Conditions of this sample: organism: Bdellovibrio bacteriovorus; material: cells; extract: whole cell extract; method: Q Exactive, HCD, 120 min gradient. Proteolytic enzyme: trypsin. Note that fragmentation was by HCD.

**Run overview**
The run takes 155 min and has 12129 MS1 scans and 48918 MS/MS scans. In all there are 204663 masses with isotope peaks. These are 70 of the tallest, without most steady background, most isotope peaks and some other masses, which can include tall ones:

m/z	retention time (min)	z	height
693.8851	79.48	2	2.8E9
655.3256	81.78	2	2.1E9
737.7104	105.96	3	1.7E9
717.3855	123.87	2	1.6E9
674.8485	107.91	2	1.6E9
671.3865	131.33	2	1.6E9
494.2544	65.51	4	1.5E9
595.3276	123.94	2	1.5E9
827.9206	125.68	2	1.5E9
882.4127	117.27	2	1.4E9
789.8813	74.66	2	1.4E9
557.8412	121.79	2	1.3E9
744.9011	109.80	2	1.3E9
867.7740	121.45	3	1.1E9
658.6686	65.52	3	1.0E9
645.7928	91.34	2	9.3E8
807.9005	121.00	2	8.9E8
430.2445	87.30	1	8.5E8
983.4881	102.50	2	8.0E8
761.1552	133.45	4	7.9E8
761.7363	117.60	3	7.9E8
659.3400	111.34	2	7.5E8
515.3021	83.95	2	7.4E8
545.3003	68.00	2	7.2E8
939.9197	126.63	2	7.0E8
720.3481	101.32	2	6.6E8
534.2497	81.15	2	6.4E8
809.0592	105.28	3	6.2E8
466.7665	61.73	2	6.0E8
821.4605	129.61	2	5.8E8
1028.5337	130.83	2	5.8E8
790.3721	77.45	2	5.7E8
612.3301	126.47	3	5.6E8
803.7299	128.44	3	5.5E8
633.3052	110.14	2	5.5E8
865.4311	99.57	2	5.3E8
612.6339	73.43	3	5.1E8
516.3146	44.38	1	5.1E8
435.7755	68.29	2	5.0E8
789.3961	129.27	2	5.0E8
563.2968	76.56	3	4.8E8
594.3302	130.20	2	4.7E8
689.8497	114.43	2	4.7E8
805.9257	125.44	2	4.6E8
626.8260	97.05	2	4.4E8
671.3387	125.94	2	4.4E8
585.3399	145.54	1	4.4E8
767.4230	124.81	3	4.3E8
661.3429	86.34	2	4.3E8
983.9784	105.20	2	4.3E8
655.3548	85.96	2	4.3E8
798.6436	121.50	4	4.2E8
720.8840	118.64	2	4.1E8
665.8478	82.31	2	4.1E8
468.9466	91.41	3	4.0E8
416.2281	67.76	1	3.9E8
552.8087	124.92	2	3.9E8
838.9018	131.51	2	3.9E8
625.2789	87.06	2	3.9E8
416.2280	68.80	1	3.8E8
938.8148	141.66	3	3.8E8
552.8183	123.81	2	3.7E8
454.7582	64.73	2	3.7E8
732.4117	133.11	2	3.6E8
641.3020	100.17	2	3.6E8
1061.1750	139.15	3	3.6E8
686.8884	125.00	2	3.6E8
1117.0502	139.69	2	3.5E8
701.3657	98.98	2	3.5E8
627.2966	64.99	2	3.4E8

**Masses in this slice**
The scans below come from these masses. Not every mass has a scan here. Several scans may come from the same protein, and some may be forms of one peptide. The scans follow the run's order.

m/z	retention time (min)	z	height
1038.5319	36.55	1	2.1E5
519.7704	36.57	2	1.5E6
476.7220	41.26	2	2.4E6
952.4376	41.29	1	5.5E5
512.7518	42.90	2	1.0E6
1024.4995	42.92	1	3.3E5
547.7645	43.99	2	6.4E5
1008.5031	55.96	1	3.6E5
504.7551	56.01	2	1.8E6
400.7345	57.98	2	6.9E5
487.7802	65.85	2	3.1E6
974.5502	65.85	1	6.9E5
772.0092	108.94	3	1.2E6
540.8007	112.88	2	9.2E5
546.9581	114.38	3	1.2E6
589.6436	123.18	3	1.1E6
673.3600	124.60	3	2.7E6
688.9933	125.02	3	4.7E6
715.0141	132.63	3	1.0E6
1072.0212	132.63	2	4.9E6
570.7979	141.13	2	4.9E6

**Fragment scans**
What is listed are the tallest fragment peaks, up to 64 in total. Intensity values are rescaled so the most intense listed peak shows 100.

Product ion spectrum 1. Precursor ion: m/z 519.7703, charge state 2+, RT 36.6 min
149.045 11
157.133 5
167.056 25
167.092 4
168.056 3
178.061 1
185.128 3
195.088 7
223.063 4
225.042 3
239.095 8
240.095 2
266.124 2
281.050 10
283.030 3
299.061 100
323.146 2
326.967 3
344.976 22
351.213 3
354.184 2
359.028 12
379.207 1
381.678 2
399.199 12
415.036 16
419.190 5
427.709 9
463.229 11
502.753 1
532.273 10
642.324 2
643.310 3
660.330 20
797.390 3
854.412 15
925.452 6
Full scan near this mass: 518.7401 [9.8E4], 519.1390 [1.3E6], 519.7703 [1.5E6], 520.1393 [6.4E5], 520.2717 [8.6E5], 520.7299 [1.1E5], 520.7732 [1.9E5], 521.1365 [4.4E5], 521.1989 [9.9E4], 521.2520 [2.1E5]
Peptide: LAGHQLRDE - 0.99
From: Nod factor export ATP-binding protein I (nodI, Q6MRE9)
Ion assignments: 660.330 (y(5)) | 854.412 (y(7)) | 399.199 (y(6)(2+)) | 463.229 (y(8)(2+)) | 532.273 (y(4)) | 427.709 (y(7)(2+)) | 925.452 (y(8)) | 157.133 (a(2)) | 419.190 (y(3)) | 643.310 (y(5)-NH3) | 351.213 (a(4)) | 797.390 (y(6)) | 185.128 (b(2)) | 642.324 (y(5)-H2O) | 323.146 (int(GHQ)) | 266.124 (int(AGH)) | 379.207 (b(4))

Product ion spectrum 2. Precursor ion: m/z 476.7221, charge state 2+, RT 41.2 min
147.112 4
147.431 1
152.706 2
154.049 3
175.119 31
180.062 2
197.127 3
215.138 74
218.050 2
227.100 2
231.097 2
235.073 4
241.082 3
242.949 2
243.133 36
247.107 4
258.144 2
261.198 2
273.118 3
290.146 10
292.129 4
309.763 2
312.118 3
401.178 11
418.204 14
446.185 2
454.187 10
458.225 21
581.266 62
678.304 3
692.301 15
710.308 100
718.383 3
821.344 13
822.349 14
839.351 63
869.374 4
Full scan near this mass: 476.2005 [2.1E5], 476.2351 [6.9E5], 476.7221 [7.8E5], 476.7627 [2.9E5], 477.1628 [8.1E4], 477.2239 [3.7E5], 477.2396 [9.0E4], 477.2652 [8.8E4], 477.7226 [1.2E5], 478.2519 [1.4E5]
Peptide: LEEYQDR - 0.99
From: Nod factor export ATP-binding protein I (nodI, Q6MRE9)
Ion assignments: 710.308 (y(5)) | 215.138 (a(2)) | 839.351 (y(6)) | 581.266 (y(4)) | 243.133 (b(2)) | 175.119 (y(1)) | 692.301 (y(5)-H2O) | 418.204 (y(3)) | 822.349 (y(6)-H2O 13C) | 821.344 (y(6)-H2O) | 401.178 (y(3)-NH3) | 290.146 (y(2)) | 292.129 (int(YQ)) | 273.118 (y(2)-NH3)

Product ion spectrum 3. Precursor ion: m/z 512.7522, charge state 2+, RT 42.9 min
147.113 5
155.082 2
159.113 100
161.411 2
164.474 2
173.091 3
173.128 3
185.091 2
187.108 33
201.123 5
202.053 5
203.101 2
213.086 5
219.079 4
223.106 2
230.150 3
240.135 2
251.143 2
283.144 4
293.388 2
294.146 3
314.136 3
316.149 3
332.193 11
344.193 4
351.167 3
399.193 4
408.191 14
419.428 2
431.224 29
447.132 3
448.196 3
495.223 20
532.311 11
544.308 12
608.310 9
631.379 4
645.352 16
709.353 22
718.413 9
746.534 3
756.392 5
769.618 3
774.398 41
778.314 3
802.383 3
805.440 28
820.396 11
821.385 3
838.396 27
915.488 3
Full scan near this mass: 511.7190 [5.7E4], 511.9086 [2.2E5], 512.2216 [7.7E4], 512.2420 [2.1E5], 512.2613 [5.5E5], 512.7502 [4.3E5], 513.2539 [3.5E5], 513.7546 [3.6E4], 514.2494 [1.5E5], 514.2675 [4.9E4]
Peptide: SVETLSGGM[+15.9949]K - 0.99
From: Nod factor export ATP-binding protein I (nodI, Q6MRE9)
Ion assignments: 159.113 (a(2)) | 774.398 (y(8)-CH4SO) | 187.108 (b(2)) | 431.224 (y(5)-CH4SO) | 838.396 (y(8)) | 709.353 (y(7)) | 495.223 (y(5)) | 645.352 (y(7)-CH4SO) | 408.191 (y(4)) | 544.308 (y(6)-CH4SO) | 820.396 (y(8)-H2O) | 608.310 (y(6)) | 147.113 (y(1)) | 201.123 (int(LS)) | 344.193 (y(4)-CH4SO) | 351.167 (y(3)) | 316.149 (b(3)) | 294.146 (y(2)) | 230.150 (y(2)-CH4SO) | 173.128 (int(LS-CO))

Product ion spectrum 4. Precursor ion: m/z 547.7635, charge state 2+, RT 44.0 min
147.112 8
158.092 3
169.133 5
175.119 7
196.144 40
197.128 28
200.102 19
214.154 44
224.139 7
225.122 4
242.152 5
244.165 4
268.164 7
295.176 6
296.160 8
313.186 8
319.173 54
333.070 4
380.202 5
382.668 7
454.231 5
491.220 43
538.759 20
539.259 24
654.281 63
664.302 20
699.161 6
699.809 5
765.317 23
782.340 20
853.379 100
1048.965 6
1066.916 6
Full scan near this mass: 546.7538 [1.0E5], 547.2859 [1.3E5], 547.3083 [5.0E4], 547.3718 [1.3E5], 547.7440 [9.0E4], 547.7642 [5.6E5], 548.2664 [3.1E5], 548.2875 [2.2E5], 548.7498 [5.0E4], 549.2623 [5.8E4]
Peptide: QIAQYGDSGR - 0.99
From: Putative TolB protein (Bd3356, Q6MI23)
Ion assignments: 853.379 (y(8)) | 654.281 (y(6)) | 319.173 (y(3)) | 214.154 (a(2)) | 491.220 (y(5)) | 539.259 (parent-H2O(2+) 13C) | 765.317 (y(7)-NH3) | 782.340 (y(7)) | 538.759 (parent-H2O(2+)) | 200.102 (int(AQ)) | 296.160 (b(3)-NH3) | 313.186 (b(3)) | 224.139 (b(2)-H2O) | 175.119 (y(1)) | 382.668 (y(7)-H2O(2+)) | 295.176 (b(3)-H2O) | 242.152 (b(2)) | 225.122 (b(2)-NH3) | 158.092 (y(1)-NH3)

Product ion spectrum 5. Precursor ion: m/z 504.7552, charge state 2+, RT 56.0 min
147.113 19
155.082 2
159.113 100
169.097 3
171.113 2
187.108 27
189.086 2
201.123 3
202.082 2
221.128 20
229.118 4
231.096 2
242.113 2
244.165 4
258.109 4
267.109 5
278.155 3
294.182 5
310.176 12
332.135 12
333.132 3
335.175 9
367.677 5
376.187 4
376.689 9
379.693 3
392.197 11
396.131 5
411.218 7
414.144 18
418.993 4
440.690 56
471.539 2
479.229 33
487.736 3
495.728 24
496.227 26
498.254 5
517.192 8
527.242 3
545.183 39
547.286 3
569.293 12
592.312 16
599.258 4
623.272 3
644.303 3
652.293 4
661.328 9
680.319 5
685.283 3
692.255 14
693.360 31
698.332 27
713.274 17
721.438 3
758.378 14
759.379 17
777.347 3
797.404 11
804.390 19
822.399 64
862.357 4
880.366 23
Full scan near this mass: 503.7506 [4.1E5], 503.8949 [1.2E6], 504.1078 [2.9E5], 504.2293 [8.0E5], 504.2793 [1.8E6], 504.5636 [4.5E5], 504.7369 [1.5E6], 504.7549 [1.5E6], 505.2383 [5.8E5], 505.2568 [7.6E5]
Compared with scan 3, the neutral mass is about 15.99 Da lighter. Recurring here: scan 3's b(2) and y(1). Moved by the same mass: scan 3's y(2) to 278.155, y(3) to 335.175, y(4) to 392.197, y(5) to 479.229, y(6) to 592.312.
Peptide: SVETLSGGMK - 0.99
From: Nod factor export ATP-binding protein I (nodI, Q6MRE9)
Ion assignments: 159.113 (a(2)) | 822.399 (y(8)) | 479.229 (y(5)) | 693.360 (y(7)) | 187.108 (b(2)) | 804.390 (y(8)-H2O) | 147.113 (y(1)) | 592.312 (y(6)) | 392.197 (y(4)) | 335.175 (y(3)) | 229.118 (int(VE)) | 201.123 (int(LS)) | 169.097 (b(2)-H2O) | 278.155 (y(2)) | 231.096 (int(ET)) | 202.082 (int(SGG))

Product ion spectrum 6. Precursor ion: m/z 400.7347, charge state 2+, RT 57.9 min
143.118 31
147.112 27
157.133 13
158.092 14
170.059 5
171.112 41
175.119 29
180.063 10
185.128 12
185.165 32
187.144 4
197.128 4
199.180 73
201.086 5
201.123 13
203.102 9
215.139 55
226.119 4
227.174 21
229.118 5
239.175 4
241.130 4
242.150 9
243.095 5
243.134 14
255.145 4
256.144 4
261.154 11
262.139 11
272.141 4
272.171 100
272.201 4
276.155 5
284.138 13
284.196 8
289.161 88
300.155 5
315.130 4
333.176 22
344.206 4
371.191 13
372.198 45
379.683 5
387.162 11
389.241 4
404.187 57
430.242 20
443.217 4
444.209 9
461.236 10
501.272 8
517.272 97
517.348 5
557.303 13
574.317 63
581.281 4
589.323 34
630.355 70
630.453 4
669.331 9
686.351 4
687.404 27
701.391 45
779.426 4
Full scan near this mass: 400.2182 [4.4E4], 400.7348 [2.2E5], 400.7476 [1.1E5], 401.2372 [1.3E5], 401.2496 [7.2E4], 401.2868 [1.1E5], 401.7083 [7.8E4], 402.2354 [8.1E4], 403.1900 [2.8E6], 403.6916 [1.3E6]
Peptide: VAIIDGGR - 0.99
From: Nod factor export ATP-binding protein I (nodI, Q6MRE9)
Ion assignments: 517.272 (y(5)) | 289.161 (y(3)) | 630.355 (y(6)) | 404.187 (y(4)) | 701.391 (y(7)) | 171.112 (b(2)) | 143.118 (a(2)) | 175.119 (y(1)) | 158.092 (y(1)-NH3) | 387.162 (y(4)-NH3) | 284.196 (b(3))

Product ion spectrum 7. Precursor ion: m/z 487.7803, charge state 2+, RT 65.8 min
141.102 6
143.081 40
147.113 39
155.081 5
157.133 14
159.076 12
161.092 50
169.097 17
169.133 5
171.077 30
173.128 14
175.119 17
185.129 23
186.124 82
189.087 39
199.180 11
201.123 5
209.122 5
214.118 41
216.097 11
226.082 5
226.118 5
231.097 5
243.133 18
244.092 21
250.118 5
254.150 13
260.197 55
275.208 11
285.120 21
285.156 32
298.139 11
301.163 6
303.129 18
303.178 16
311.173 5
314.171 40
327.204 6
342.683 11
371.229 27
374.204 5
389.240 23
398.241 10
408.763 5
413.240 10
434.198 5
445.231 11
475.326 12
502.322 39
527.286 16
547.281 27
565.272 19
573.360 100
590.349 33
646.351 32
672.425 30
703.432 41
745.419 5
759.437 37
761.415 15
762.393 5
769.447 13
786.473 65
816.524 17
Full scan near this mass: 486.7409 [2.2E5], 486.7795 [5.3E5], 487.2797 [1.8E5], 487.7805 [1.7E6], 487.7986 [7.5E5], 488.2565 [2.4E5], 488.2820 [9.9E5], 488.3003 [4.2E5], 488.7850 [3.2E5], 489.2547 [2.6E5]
Peptide: STNVAIEIK - 0.99
From: Nod factor export ATP-binding protein I (nodI, Q6MRE9)
Ion assignments: 573.360 (y(5)) | 186.124 (int(NV-CO)) | 786.473 (y(7)) | 260.197 (y(2)) | 161.092 (a(2)) | 214.118 (int(NV)) | 314.171 (int(AIE)) | 502.322 (y(4)) | 147.113 (y(1)) | 189.087 (b(2)) | 285.156 (int(NVA)) | 171.077 (b(2)-H2O) | 672.425 (y(6)) | 371.229 (y(3)-H2O) | 185.129 (int(AI)) | 389.240 (y(3)) | 285.120 (b(3)-H2O) | 303.129 (b(3)) | 243.133 (int(IE)) | 157.133 (int(AI-CO)) | 769.447 (y(7)-NH3) | 216.097 (int(TN)) | 413.240 (int(VAIE)) | 398.241 (int(NVAI))

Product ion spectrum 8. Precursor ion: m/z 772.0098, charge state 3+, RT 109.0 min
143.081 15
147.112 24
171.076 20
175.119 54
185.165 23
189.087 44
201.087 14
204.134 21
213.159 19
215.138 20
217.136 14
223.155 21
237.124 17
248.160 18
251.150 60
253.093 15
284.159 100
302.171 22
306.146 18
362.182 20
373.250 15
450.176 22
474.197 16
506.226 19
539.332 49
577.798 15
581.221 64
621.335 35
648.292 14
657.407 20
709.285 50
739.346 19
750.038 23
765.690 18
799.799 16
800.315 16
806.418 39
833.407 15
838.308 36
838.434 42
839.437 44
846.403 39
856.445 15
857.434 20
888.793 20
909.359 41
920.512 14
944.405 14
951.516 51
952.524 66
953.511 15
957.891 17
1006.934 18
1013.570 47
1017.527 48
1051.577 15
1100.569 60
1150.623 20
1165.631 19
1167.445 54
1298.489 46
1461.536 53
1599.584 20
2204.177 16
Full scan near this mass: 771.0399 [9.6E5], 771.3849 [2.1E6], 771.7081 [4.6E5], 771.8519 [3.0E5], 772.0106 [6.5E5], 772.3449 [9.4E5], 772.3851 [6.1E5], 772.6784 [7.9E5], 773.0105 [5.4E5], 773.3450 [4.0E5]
Peptide: STLVLTTHYMEEAEQMC[+57.0215]DR - 0.99
From: Nod factor export ATP-binding protein I (nodI, Q6MRE9)
Ion assignments: 284.159 (b(3)-H2O) | 581.221 (y(4)) | 175.119 (y(1)) | 1167.445 (y(9)) | 1461.536 (y(11)) | 709.285 (y(5)) | 1298.489 (y(10)) | 189.087 (b(2)) | 909.359 (y(7)) | 838.308 (y(6)) | 302.171 (b(3)) | 450.176 (y(3)) | 171.076 (b(2)-H2O) | 1006.934 (y(16)(2+)) | 799.799 (y(12)(2+))

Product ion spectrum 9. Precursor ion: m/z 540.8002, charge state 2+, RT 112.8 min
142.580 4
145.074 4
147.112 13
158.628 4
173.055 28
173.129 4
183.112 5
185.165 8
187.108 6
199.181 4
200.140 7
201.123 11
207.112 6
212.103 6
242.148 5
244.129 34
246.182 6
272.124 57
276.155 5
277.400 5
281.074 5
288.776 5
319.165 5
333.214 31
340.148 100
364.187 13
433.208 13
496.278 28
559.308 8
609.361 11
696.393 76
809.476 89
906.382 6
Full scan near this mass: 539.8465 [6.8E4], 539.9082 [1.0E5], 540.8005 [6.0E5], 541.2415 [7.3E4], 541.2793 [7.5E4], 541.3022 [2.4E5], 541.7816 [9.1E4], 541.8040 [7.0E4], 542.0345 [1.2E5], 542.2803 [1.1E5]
Peptide: DGVLSLYSVK - 0.99
From: Putative TolB protein (Bd3356, Q6MI23)
Ion assignments: 809.476 (y(7)) | 696.393 (y(6)) | 272.124 (b(3)) | 244.129 (a(3)) | 333.214 (y(3)) | 173.055 (b(2)) | 496.278 (y(4)) | 147.112 (y(1)) | 364.187 (int(SLY)) | 609.361 (y(5)) | 201.123 (int(LS)) | 187.108 (int(SV)) | 246.182 (y(2)) | 183.112 (int(LS-H2O)) | 173.129 (int(LS-CO))

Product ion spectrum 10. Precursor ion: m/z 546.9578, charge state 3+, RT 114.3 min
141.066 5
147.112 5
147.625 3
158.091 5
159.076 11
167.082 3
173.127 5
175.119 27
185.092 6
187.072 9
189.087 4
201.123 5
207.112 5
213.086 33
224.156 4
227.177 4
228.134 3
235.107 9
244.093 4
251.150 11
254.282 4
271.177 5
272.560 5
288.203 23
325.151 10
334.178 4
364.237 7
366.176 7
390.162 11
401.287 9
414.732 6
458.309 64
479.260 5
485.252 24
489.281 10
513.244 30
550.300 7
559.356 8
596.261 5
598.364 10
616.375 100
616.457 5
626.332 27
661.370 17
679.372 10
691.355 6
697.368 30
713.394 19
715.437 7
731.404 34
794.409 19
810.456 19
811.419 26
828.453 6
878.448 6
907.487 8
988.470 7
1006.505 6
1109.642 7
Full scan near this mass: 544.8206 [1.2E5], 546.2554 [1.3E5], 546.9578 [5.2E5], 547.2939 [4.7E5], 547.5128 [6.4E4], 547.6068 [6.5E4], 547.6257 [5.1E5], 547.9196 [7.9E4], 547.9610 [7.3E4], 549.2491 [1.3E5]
Peptide: FDLHIANPDGTGLLR - 0.99
From: Putative TolB protein (Bd3356, Q6MI23)
Ion assignments: 616.375 (y(6)) | 458.309 (y(4)) | 731.404 (y(7)) | 213.086 (int(PD)) | 513.244 (b(4)) | 697.368 (b(6)) | 175.119 (y(1)) | 626.332 (b(5)) | 485.252 (a(4)) | 288.203 (y(2)) | 713.394 (y(7)-H2O) | 251.150 (int(LH)) | 159.076 (int(GT)) | 598.364 (y(6)-H2O) | 235.107 (a(2)) | 401.287 (y(3)) | 559.356 (y(5)) | 366.176 (int(DLH)) | 364.237 (int(LHI)) | 828.453 (y(8)) | 414.732 (y(8)(2+)) | 185.092 (int(PD-CO)) | 479.260 (int(DLHI)) | 271.177 (y(2)-NH3) | 158.091 (y(1)-NH3) | 141.066 (int(GT-H2O)) | 227.177 (int(LL))

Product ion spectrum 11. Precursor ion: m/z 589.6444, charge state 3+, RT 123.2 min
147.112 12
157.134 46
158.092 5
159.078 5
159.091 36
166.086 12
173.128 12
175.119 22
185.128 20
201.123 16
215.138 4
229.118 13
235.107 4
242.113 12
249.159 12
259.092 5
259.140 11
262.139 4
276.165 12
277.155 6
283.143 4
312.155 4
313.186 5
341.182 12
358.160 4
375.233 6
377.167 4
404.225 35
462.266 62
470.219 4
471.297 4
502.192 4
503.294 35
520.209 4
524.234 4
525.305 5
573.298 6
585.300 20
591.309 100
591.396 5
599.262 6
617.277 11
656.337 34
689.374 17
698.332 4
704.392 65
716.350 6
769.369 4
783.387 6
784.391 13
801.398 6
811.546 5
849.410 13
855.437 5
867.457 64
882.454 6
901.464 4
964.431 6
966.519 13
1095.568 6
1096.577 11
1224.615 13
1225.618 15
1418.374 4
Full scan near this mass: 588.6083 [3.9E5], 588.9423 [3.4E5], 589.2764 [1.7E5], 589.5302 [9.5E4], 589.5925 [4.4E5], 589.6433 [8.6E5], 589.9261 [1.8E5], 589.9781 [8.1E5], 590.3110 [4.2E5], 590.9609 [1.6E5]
Peptide: AITGTVEEVYLESVTR - 0.99
From: Hypervirulence associated protein TUDOR domain-containing protein (Bd2127, Q6ML90)
Ion assignments: 591.309 (y(5)) | 704.392 (y(6)) | 867.457 (y(7)) | 462.266 (y(4)) | 157.134 (a(2)) | 175.119 (y(1)) | 185.128 (b(2)) | 201.123 (int(TV)) | 1225.618 (y(10) 13C) | 966.519 (y(8)) | 1224.615 (y(10)) | 229.118 (int(VE)) | 173.128 (int(TV-CO)) | 276.165 (y(2)) | 249.159 (int(YL-CO)) | 259.140 (y(2)-NH3) | 573.298 (y(5)-H2O) | 1095.568 (y(9)) | 277.155 (int(YL)) | 375.233 (y(3)) | 801.398 (b(8)) | 783.387 (b(8)-H2O) | 882.454 (b(9)-H2O) | 525.305 (b(6)-H2O) | 158.092 (y(1)-NH3) | 259.092 (int(EE)) | 358.160 (int(VEE)) | 215.138 (int(IT))

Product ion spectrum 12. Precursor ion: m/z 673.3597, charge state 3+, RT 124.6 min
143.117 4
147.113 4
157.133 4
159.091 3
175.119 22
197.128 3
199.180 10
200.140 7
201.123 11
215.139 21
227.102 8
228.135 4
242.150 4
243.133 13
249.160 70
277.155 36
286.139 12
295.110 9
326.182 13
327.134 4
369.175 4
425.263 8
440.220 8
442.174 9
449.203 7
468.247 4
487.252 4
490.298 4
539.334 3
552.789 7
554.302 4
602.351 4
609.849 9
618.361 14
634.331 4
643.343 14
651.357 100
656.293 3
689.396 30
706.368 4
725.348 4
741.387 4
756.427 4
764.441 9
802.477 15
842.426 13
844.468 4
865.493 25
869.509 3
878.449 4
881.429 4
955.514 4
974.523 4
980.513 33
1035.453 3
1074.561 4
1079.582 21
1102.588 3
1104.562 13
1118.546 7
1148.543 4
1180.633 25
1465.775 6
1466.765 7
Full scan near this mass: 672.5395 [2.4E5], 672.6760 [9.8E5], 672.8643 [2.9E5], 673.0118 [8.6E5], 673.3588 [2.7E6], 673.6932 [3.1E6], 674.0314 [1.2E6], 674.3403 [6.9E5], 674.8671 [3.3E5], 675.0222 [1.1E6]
Peptide: LYYIGDITVDTIPEIHR - 0.99
From: Putative TolB protein (Bd3356, Q6MI23)
Ion assignments: 651.357 (y(5)) | 249.160 (a(2)) | 277.155 (b(2)) | 980.513 (y(8)) | 865.493 (y(7)) | 1180.633 (y(10)) | 175.119 (y(1)) | 1079.582 (y(9)) | 215.139 (int(IT)) | 326.182 (y(5)(2+)) | 286.139 (int(IGD)) | 201.123 (int(TV)) | 764.441 (y(6)) | 227.102 (int(PE)) | 440.220 (b(3)) | 425.263 (y(3)) | 449.203 (int(YIGD)) | 1465.775 (y(13)) | 554.302 (y(4)) | 634.331 (y(5)-NH3) | 725.348 (b(6)) | 327.134 (int(YY)) | 197.128 (int(IT-H2O))
Probably mixed in: IEDYYFATSQLAQTTLR, 3+, precursor 674.01. Ions: 243.133 (b(2)) | 490.298 (y(4)) | 618.361 (y(5)) | 689.396 (y(6)) | 802.477 (y(7))

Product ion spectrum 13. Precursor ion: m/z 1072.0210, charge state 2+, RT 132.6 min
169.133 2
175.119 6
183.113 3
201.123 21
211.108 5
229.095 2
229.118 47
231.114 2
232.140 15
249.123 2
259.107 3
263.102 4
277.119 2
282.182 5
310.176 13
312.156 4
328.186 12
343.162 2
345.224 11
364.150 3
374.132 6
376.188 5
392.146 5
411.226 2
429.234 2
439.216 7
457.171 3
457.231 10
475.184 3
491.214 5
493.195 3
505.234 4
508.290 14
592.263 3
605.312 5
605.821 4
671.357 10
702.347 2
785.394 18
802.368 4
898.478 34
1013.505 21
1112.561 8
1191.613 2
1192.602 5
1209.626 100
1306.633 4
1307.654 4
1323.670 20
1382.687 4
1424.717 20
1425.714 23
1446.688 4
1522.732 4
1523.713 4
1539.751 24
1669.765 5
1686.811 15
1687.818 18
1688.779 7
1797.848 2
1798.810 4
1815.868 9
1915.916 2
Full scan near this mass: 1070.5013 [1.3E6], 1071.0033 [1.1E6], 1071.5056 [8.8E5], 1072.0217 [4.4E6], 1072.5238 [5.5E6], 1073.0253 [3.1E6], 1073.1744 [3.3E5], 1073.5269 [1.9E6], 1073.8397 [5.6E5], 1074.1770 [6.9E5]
Peptide: EVVEFDTNPVDLNYYLGR - 0.99
From: Nod factor export ATP-binding protein I (nodI, Q6MRE9)
Ion assignments: 1209.626 (y(10)) | 229.118 (b(2)) | 898.478 (y(7)) | 1539.751 (y(13)) | 1425.714 (y(12) 13C) | 201.123 (a(2)) | 1013.505 (y(8)) | 1323.670 (y(11)) | 1424.717 (y(12)) | 1687.818 (y(14) 13C) | 785.394 (y(6)) | 232.140 (y(2)) | 1686.811 (y(14)) | 508.290 (y(4)) | 310.176 (b(3)-H2O) | 328.186 (b(3)) | 345.224 (y(3)) | 671.357 (y(5)) | 457.231 (b(4)) | 1815.868 (y(15)) | 439.216 (b(4)-H2O) | 175.119 (y(1)) | 374.132 (int(EFD-H2O)) | 392.146 (int(EFD)) | 376.188 (int(VEF)) | 1192.602 (y(10)-NH3) | 491.214 (int(VEFD)) | 605.312 (y(10)(2+)) | 211.108 (b(2)-H2O) | 802.368 (b(7)-H2O) | 1306.633 (y(11)-NH3) | 1522.732 (y(13)-NH3) | 263.102 (int(FD)) | 312.156 (int(PVD)) | 1798.810 (b(15)) | 259.107 (int(EF-H2O)) | 364.150 (int(FDT)) | 493.195 (int(EFDT)) | 702.347 (int(PVDLNY)) | 277.119 (int(EF)) | 1797.848 (y(15)-H2O) | 429.234 (a(4)) | 343.162 (int(DLN)) | 1191.613 (y(10)-H2O) | 249.123 (int(EF-CO))

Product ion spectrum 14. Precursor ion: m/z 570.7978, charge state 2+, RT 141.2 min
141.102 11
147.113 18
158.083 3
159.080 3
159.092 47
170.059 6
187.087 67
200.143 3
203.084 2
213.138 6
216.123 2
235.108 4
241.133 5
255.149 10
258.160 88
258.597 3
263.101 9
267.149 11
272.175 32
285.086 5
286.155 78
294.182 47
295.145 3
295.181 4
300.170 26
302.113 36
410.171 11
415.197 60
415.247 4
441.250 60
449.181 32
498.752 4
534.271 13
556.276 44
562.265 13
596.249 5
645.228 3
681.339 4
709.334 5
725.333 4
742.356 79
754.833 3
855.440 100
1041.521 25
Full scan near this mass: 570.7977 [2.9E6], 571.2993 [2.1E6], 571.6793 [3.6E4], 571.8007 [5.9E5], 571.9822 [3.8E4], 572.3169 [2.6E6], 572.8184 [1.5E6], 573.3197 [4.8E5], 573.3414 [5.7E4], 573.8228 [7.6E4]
Peptide: VWIWDFFK - 0.99
From: Nod factor export ATP-binding protein I (nodI, Q6MRE9)
Ion assignments: 855.440 (y(6)) | 258.160 (a(2)) | 742.356 (y(5)) | 286.155 (b(2)) | 441.250 (y(3)) | 415.197 (int(IWD)) | 294.182 (y(2)) | 159.092 (W immonium) | 556.276 (y(4)) | 302.113 (int(WD)) | 449.181 (int(WDF)) | 272.175 (int(WI-CO)) | 300.170 (int(WI)) | 1041.521 (y(7)) | 147.113 (y(1)) | 562.265 (int(IWDF)) | 267.149 (int(FF-CO)) | 410.171 (int(DFF)) | 263.101 (int(DF)) | 596.249 (int(WDFF)) | 725.333 (y(5)-NH3) | 235.108 (int(DF-CO)) | 295.145 (int(FF))

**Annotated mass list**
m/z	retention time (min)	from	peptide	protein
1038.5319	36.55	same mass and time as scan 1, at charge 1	LAGHQLRDE	nodI
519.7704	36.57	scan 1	LAGHQLRDE	nodI
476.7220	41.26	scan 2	LEEYQDR	nodI
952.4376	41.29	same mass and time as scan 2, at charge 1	LEEYQDR	nodI
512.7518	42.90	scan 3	SVETLSGGM[+15.9949]K	nodI
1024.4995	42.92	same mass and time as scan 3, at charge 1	SVETLSGGM[+15.9949]K	nodI
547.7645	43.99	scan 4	QIAQYGDSGR	Putative TolB protein (Q6MI23)
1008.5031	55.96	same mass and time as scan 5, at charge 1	SVETLSGGMK	nodI
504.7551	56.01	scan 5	SVETLSGGMK	nodI
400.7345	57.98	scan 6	VAIIDGGR	nodI
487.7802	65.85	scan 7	STNVAIEIK	nodI
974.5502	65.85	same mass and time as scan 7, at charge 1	STNVAIEIK	nodI
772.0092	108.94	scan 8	STLVLTTHYMEEAEQMC[+57.0215]DR	nodI
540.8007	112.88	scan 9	DGVLSLYSVK	Putative TolB protein (Q6MI23)
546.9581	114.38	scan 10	FDLHIANPDGTGLLR	Putative TolB protein (Q6MI23)
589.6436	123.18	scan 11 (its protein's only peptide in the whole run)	AITGTVEEVYLESVTR	Hypervirulence associated protein TUDOR domain-containing protein (Q6ML90) (rests on one peptide)
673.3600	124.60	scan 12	LYYIGDITVDTIPEIHR	Putative TolB protein (Q6MI23)
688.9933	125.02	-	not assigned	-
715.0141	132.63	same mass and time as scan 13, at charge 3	EVVEFDTNPVDLNYYLGR	nodI
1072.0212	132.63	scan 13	EVVEFDTNPVDLNYYLGR	nodI
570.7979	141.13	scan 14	VWIWDFFK	nodI

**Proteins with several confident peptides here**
- Scans 1, 2, 3, 5, 6, 7, 8, 13 and 14: 8 peptides of Nod factor export ATP-binding protein I (nodI, Q6MRE9). These scans cover residues 2-10, 127-143, 174-181, 188-214, 232-249 and 300-308 of its 308 residues.
- Scans 4, 9, 10 and 12: 4 peptides of Putative TolB protein (Bd3356, Q6MI23). These scans cover residues 281-290, 604-618, 911-927 and 1223-1232 of its 1281 residues.